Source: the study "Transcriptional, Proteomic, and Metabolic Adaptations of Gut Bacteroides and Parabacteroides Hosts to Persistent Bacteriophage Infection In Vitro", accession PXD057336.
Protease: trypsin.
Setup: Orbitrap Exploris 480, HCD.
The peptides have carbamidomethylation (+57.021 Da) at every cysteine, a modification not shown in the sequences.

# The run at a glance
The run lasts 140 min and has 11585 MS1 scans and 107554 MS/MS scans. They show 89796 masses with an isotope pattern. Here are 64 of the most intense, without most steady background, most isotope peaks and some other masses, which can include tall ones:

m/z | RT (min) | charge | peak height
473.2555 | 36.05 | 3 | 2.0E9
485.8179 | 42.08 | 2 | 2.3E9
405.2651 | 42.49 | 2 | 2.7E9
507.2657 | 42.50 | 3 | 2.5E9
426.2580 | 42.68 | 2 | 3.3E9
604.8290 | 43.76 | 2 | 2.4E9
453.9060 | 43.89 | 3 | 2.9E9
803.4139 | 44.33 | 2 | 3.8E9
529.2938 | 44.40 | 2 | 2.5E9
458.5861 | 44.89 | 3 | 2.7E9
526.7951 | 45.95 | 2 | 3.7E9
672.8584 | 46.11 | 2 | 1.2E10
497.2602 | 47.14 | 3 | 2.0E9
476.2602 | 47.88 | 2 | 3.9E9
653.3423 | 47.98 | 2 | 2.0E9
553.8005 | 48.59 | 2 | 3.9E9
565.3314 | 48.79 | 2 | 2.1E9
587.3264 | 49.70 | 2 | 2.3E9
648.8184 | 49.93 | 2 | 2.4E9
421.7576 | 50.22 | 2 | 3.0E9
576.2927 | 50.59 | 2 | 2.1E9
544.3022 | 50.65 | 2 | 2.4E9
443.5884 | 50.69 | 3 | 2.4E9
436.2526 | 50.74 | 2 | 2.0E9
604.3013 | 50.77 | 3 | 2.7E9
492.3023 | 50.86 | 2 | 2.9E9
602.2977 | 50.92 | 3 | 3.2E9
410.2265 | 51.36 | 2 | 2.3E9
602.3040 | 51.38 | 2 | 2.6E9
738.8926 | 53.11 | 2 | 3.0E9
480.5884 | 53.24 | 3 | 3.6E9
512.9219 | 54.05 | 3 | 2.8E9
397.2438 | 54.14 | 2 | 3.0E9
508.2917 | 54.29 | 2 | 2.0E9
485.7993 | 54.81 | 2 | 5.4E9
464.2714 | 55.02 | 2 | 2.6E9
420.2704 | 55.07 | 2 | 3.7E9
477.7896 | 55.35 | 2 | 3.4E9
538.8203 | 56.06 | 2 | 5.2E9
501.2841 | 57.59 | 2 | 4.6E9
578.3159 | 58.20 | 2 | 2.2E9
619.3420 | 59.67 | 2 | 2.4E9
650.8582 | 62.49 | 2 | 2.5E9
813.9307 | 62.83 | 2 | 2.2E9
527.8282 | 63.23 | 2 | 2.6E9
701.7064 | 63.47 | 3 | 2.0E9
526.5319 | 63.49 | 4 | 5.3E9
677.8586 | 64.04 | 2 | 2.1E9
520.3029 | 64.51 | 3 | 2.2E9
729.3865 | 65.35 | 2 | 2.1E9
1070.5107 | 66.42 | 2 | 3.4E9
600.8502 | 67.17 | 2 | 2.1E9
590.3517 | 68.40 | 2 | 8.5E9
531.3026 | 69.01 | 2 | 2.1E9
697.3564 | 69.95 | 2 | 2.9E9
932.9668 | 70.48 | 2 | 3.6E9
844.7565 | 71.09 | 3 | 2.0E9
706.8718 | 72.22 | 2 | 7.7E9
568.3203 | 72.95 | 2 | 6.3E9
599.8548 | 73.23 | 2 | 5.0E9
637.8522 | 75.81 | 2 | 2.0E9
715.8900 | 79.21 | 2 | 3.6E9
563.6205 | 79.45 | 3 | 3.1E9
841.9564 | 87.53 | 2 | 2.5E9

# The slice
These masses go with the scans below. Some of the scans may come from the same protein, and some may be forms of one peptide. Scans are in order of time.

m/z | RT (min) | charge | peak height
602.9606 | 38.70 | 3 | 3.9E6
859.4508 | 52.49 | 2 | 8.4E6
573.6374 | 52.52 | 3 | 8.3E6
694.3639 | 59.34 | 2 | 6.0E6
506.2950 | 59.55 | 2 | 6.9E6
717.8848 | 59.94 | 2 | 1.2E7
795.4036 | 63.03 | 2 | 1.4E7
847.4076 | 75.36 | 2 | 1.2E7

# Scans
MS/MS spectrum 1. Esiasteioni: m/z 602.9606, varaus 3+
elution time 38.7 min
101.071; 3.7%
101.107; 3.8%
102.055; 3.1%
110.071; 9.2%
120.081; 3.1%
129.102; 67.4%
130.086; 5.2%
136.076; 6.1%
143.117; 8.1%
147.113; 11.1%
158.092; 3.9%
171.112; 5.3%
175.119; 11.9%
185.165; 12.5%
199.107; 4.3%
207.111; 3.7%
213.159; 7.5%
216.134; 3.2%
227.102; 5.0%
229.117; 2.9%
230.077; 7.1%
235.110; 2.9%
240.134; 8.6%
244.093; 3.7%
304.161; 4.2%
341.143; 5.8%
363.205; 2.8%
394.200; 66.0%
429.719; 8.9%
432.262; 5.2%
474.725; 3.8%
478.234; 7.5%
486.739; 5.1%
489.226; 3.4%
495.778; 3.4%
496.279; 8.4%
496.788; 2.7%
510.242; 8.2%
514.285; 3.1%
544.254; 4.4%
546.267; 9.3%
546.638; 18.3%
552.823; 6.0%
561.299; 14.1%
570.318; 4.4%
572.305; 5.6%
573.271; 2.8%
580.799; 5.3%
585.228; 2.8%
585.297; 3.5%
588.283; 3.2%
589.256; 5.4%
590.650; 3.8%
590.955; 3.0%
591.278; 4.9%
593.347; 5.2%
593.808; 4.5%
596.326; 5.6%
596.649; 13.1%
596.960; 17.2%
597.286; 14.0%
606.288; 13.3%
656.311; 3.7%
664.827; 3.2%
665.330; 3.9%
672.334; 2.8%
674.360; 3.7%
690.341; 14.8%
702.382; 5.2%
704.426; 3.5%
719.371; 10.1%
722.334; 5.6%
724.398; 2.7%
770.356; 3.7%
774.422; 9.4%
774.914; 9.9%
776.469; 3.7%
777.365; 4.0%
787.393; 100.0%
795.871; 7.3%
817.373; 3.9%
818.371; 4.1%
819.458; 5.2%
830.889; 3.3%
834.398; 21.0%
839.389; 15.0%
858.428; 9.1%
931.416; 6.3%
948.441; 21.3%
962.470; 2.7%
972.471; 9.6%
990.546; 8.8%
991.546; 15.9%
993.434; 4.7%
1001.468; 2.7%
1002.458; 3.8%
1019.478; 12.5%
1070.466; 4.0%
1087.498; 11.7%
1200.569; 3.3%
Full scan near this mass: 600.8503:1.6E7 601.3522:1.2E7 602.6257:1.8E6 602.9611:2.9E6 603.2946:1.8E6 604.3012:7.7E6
Likeliest peptide: unknown

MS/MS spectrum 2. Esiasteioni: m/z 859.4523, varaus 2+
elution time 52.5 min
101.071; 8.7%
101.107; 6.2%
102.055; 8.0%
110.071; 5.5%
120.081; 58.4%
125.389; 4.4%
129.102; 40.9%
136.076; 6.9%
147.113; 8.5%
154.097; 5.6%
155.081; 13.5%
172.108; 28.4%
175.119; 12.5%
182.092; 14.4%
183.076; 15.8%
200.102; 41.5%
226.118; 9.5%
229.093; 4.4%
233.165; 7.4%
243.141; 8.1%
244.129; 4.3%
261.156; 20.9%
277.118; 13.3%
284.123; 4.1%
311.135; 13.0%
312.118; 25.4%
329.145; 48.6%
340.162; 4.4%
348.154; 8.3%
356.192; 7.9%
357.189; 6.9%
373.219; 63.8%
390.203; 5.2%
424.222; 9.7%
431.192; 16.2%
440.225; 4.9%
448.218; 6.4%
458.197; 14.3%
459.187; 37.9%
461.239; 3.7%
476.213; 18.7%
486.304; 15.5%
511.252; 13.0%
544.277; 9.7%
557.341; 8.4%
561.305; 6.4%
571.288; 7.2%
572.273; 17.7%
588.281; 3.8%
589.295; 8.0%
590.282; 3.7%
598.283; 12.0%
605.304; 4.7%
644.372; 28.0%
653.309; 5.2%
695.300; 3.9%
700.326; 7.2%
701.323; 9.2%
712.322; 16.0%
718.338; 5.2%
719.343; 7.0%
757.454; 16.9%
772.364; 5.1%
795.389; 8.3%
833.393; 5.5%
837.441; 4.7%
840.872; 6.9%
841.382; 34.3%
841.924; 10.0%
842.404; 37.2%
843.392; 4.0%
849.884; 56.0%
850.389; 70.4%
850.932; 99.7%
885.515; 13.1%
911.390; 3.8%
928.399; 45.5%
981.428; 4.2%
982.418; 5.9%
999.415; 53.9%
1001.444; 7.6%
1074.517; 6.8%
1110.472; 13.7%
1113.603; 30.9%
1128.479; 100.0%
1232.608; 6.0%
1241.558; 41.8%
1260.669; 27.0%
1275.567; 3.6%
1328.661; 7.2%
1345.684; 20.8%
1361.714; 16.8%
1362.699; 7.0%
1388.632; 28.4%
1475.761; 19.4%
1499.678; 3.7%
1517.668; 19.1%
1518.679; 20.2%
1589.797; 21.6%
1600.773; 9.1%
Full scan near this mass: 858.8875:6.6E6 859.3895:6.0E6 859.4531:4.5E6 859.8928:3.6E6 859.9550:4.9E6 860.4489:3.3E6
Likeliest peptide: KNNTFNNQLSALPTR
Confidence: very high
Lower-ranked matches: n/a
Peak annotations:
850.932  precursor-17(2+)
373.219  y3
120.081  imm F
1113.603  y10
644.372  y6
1260.669  y11
1589.797  y14
1345.684  b12
1475.761  y13
572.273  b10-18(2+)
757.454  y7
1361.714  y12
486.304  y4
885.515  y8
175.119  y1
226.118  b2-17
101.071  imm Q
557.341  y5
356.192  y3-17
1328.661  b12-17
719.343  b6
357.189  b3
101.107  a1
1232.608  b11
833.393  b7
440.225  b4-18
605.304  b5
340.162  b3-17
588.281  b5-17
Probable second peptide in the scan: QAEFIEASENSSYNK, 2+, precursor 858.89. Ions: y1 147.113, b2 200.102, y2 261.156, b3 329.145, y3 424.222, b4 476.213, y4 511.252, b5 589.295, y5 598.283, y6 712.322, b6 718.338, y8 928.399, y10 1128.479, y11 1241.558, y12 1388.632, y13 1517.668

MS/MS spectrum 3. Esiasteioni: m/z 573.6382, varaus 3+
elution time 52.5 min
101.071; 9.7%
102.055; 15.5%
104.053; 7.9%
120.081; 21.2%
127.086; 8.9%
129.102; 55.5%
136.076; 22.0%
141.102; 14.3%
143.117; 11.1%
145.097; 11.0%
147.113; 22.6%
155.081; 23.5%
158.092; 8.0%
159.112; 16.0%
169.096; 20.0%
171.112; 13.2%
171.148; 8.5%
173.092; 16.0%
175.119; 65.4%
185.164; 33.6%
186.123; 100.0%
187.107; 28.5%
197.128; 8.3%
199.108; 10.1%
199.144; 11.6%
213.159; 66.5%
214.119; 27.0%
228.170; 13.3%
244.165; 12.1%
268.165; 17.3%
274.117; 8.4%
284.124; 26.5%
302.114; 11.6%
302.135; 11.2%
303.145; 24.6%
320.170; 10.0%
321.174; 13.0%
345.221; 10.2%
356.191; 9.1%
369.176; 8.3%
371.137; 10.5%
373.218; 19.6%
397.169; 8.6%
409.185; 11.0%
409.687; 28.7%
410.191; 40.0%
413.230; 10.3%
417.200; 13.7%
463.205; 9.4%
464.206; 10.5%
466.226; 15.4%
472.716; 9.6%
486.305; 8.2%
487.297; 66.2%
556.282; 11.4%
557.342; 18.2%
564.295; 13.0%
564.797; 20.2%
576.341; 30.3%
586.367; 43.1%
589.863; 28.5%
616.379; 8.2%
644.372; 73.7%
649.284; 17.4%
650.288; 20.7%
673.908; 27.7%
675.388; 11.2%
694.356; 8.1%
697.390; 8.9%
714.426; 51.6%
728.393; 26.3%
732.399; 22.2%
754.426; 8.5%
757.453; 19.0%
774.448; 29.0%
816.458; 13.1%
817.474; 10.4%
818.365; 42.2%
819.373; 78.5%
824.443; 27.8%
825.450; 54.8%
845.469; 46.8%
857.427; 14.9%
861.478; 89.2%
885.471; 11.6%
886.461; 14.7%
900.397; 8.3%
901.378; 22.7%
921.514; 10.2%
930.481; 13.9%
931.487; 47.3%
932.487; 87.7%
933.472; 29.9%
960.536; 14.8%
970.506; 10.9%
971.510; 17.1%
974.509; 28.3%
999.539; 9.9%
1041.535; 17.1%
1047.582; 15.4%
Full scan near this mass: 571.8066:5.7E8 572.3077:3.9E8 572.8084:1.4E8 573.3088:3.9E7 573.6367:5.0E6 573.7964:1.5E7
Likeliest peptide: KNNTFNNQLSALPTR via the M+1 peak
Confidence: high
Lower-ranked matches: n/a
Peak annotations:
644.372  y6
175.119  y1
120.081  imm F
373.218  y3
757.453  y7
557.342  y5
417.200  b7(2+)
999.539  y9
101.071  imm Q
472.716  b8-17(2+)
356.191  y3-17
486.305  y4
158.092  y1-17

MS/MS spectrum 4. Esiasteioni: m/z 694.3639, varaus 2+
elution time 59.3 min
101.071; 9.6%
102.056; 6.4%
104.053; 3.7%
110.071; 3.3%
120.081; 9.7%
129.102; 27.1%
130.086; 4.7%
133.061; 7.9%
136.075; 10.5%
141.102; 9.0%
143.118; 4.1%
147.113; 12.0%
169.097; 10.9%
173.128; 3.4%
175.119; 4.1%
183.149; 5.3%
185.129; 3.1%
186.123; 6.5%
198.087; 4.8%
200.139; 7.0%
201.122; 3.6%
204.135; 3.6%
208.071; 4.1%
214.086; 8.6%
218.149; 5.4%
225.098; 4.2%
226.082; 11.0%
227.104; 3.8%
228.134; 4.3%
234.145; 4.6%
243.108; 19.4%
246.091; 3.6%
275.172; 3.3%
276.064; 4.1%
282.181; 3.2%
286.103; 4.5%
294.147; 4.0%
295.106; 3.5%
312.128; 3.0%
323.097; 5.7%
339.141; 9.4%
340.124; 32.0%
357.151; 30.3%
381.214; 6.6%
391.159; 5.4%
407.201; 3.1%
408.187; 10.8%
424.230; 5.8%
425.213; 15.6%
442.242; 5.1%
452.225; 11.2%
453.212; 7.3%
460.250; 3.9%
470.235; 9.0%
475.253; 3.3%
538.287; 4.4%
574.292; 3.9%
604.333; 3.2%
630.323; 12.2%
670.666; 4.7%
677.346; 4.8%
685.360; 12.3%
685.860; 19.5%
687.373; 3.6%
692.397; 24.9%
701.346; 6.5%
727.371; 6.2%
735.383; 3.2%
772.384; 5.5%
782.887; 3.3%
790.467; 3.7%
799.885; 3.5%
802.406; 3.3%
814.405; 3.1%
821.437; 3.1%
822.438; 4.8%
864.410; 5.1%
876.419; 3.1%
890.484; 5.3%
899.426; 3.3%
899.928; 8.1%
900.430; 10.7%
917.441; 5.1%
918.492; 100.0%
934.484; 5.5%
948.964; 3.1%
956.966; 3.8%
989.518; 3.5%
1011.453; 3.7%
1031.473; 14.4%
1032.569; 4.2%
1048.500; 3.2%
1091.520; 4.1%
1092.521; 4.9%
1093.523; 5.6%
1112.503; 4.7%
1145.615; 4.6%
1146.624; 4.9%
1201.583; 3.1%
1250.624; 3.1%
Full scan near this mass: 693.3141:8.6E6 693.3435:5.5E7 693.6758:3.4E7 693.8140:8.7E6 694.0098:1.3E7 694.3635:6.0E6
Likeliest peptide: QNNIPEPTLYAK
Confidence: very high
Lower-ranked matches: n/a
Peak annotations:
918.492  y8
340.124  b3-17
357.151  b3
129.102  y1-18
692.397  y6
685.860  precursor-18(2+) 13C
243.108  b2
685.360  precursor-18(2+)
147.113  y1
452.225  b4-18
226.082  b2-17
136.075  imm Y
101.071  a1
339.141  b3-18
470.235  b4
453.212  b4-17
200.139  y2-18
381.214  y3
701.346  internal PEPTLY
102.056  imm E
218.149  y2
442.242  a4
1146.624  y10 13C
130.086  y1-17
1145.615  y10
538.287  internal PEPTL
228.134  internal NI
225.098  b2-18
227.104  internal PE
201.122  y2-17
475.253  internal PTLY
821.437  y7
876.419  b8-18
Probable second peptide in the scan: GMGINDDLNGVER, 2+, precursor 695.33. Ions: y1 175.119, b3 246.091, y4 460.250, y5 574.292, y6 687.373, y7 802.406, y9 1031.473, y11 1201.583

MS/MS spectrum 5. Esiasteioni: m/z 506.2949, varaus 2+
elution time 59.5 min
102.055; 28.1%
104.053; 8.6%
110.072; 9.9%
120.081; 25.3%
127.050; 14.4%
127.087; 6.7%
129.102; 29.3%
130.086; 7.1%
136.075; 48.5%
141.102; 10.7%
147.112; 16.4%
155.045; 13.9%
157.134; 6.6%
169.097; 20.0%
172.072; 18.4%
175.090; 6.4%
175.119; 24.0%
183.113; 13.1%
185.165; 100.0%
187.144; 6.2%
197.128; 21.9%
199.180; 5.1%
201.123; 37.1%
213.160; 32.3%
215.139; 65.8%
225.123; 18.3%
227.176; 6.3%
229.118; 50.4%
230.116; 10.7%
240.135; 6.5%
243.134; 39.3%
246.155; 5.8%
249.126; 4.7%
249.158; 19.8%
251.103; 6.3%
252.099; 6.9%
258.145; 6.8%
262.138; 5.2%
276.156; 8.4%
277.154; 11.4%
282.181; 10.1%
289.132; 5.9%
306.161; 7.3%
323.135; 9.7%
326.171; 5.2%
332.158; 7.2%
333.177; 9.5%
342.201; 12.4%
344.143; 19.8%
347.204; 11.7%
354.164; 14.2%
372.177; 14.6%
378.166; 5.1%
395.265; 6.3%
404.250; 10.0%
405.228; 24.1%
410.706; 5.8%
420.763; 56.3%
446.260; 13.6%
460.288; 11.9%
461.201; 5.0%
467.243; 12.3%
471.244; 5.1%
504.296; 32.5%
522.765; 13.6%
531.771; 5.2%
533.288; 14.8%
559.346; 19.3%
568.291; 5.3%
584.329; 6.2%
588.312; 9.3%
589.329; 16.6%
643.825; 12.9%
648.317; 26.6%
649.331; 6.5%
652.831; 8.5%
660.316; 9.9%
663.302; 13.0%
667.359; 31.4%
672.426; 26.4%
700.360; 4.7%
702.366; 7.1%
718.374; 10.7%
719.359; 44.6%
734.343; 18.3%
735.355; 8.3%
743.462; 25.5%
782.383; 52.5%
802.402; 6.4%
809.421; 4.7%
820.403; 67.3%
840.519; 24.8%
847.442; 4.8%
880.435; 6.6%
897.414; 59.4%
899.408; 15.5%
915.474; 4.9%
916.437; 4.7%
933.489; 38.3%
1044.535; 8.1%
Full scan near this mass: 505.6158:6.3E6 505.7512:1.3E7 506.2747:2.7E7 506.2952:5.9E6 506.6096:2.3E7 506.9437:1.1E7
Likeliest peptide: GNPALILADK
Confidence: high
Lower-ranked matches: n/a
Peak annotations:
420.763  y8(2+)
129.102  y1-18
672.426  y6
743.462  y7
840.519  y8
559.346  y5
172.072  b2
147.112  y1
155.045  b2-17
446.260  y4
323.135  b4-17
333.177  y3
130.086  y1-17
252.099  b3-17
262.138  y2
Probable second peptide in the scan: LDDYVVMR, 2+, precursor 505.75. Ions: y1 175.119, b2 229.118, y2 306.161, b3 344.143, y3 405.228, y4 504.296, y5 667.359, y6 782.383, y7 897.414

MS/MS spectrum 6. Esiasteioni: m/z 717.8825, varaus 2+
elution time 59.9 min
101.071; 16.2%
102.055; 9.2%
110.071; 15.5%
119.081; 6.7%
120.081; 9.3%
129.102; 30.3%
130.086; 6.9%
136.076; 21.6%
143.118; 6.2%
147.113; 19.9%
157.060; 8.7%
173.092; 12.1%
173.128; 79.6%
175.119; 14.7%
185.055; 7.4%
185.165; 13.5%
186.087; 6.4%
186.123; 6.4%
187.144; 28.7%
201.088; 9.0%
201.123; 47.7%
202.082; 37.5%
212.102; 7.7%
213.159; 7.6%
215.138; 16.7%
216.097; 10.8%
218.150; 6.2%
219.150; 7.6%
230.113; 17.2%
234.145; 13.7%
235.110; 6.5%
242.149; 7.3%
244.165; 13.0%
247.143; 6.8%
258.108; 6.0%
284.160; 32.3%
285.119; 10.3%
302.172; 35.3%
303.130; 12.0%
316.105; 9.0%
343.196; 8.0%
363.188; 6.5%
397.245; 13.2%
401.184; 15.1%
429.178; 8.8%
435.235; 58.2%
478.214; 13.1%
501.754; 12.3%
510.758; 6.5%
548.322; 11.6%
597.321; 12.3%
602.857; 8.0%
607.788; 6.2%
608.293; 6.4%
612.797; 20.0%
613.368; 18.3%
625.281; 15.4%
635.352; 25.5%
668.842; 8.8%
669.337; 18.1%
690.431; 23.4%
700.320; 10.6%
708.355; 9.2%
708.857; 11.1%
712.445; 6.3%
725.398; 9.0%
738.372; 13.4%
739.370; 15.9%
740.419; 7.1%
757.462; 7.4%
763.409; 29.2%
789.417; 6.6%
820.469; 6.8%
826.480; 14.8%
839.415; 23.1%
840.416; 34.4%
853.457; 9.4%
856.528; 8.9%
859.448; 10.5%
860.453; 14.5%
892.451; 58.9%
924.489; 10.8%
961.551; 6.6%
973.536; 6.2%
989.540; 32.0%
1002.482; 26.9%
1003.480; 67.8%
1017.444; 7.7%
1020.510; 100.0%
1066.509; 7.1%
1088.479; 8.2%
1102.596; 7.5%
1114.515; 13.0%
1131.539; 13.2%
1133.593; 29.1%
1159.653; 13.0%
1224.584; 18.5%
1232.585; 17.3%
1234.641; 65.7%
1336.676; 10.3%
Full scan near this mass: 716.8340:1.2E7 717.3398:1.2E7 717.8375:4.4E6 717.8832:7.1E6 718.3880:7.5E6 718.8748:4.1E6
Likeliest peptide: TVTIQEQSLPYR
Confidence: very high
Lower-ranked matches: n/a
Peak annotations:
1020.510  y8
173.128  a2
1003.480  y8-17
1234.641  y10
892.451  y7
435.235  y3
201.123  b2
302.172  b3
284.160  b3-18
763.409  y6
1133.593  y9
187.144  internal TI-28
635.352  y5
136.076  imm Y
230.113  internal QE-28
215.138  internal TI
101.071  imm Q
175.119  y1
397.245  b4-18
501.754  y8-18(2+)
548.322  y4
216.097  internal QS
102.055  imm E
343.196  internal TIQ
242.149  internal IQ
510.758  y8(2+)
258.108  internal QE

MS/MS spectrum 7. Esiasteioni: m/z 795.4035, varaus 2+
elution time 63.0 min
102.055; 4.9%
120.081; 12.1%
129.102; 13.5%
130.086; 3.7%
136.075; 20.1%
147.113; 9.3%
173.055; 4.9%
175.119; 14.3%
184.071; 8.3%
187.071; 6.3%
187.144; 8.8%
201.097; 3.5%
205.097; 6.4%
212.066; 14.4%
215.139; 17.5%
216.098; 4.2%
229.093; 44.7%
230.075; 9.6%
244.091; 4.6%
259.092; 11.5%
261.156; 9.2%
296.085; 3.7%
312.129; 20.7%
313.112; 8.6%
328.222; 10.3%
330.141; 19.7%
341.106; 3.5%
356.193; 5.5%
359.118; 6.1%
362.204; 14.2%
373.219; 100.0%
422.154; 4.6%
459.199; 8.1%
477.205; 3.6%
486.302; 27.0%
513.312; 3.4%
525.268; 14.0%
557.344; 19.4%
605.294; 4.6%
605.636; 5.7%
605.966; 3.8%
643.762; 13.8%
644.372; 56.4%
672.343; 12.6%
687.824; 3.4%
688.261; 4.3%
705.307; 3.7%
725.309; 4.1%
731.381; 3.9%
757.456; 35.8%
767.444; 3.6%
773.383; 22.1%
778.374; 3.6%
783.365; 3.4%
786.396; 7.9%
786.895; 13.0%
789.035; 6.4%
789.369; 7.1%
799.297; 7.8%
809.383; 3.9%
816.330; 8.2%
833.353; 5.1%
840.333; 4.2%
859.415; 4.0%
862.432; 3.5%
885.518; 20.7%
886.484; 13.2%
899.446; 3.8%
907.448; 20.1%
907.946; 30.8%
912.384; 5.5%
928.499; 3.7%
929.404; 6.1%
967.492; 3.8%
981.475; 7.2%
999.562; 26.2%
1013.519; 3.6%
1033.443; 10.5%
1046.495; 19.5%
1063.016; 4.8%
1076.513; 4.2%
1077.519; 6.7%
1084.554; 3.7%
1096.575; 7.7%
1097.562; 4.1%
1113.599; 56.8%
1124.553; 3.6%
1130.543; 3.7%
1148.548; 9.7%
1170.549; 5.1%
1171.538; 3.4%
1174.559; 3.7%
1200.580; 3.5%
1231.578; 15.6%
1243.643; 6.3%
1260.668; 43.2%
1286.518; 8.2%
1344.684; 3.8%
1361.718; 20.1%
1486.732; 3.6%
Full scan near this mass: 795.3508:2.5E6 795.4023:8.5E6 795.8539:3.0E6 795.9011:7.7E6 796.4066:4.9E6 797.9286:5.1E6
Compared with scan 2, this peptide measures about 128.10 Da lighter. Shared peaks include scan 2's y4, y5, y6, y7, y8, y10, y11 and y12. Shifted by that mass: that scan's b3 to 229.093 (b2 here), b5 to 477.205 (b4 here).
Likeliest peptide: NNTFNNQLSALPTR
Confidence: very high
Lower-ranked matches: n/a
Peak annotations:
373.219  y3
1113.599  y10
644.372  y6
229.093  b2
1260.668  y11
757.456  y7
486.302  y4
999.562  y9
312.129  b3-18
885.518  y8
1361.718  y12
330.141  b3
557.344  y5
212.066  b2-17
175.119  y1
786.895  precursor-17(2+)
120.081  imm F
313.112  b3-17
816.330  b7-17
459.199  b4-18
786.396  precursor-18(2+)
1096.575  y10-17
1243.643  y11-17
929.404  b8-17
356.193  y3-17
833.353  b7
688.261  b6-17
216.098  internal NT
1344.684  y12-17
477.205  b4
201.097  a2
Probable second peptide in the scan: DGGEGQCLTFYTNK, 2+, precursor 795.35. Ions: y1 147.113, b2 173.055, b3 230.075, y2 261.156, b4 359.118, y3 362.204, y4 525.268, y6 773.383, y8 1046.495, y9 1174.559, y10 1231.578

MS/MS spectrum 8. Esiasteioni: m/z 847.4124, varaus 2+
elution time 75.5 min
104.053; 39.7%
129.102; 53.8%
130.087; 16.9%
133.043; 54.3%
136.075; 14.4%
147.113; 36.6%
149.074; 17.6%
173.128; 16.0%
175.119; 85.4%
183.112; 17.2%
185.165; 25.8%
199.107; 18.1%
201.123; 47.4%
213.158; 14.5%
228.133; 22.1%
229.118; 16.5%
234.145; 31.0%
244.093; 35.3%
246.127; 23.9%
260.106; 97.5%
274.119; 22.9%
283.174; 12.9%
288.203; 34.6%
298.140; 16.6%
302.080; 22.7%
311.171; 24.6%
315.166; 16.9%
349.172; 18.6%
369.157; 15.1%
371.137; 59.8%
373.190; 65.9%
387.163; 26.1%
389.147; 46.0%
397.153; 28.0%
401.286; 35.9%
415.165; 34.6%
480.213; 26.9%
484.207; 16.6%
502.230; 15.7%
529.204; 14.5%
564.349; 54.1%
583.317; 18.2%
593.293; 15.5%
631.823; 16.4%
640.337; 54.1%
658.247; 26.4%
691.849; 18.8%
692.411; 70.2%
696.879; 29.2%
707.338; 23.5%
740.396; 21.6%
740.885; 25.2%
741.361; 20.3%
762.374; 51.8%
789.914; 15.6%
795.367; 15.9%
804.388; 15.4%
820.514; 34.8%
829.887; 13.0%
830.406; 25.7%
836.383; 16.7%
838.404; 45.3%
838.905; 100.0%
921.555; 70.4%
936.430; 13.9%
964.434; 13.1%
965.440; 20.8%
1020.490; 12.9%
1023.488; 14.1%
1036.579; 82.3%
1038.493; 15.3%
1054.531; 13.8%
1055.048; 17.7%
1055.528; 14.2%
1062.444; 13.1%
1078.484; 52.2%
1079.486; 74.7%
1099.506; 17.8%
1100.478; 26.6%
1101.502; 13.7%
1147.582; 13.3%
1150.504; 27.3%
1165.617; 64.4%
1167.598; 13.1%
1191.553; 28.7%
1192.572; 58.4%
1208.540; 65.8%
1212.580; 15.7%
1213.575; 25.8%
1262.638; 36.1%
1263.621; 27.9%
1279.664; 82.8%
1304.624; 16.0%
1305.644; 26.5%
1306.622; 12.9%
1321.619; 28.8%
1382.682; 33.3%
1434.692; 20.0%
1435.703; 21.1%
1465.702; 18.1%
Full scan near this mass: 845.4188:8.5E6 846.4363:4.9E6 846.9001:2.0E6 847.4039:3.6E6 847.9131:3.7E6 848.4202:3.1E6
Likeliest peptide: MQLIGNNQGMMSELK
Confidence: low
Lower-ranked matches: n/a
Peak annotations:
260.106  b2
373.190  b3
1208.540  y11
129.102  y1-18
838.404  precursor-18(2+)
104.053  imm M
147.113  y1
1321.619  y12
1435.703  y13 13C
1434.692  y13
130.087  y1-17
795.367  y7

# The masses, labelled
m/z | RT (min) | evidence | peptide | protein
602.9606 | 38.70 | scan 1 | unknown | -
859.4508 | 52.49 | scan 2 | KNNTFNNQLSALPTR | Tyrosine-protein kinase G-rich domain-containing protein (A0AAQ0RUC2)
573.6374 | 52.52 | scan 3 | KNNTFNNQLSALPTR via the M+1 peak | Tyrosine-protein kinase G-rich domain-containing protein (A0AAQ0RUC2)
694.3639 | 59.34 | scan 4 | QNNIPEPTLYAK | Tyrosine-protein kinase G-rich domain-containing protein (A0AAQ0RUC2)
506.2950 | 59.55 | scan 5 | GNPALILADK | Tyrosine-protein kinase G-rich domain-containing protein (A0AAQ0RUC2)
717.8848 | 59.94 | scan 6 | TVTIQEQSLPYR | Tyrosine-protein kinase G-rich domain-containing protein (A0AAQ0RUC2)
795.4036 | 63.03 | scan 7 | NNTFNNQLSALPTR | Tyrosine-protein kinase G-rich domain-containing protein (A0AAQ0RUC2)
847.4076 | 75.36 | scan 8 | MQLIGNNQGMMSELK (uncertain) | Tyrosine-protein kinase G-rich domain-containing protein (A0AAQ0RUC2), if the peptide is right

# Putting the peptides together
- Scans 2, 3, 4, 5, 6 and 7: 5 peptides of Tyrosine-protein kinase G-rich domain-containing protein (DWX27_05100, A0AAQ0RUC2, Bacteroides intestinalis). These scans cover residues 167-178, 298-309, 380-389 and 419-433 of its 518 residues. Scan 8 may belong here too.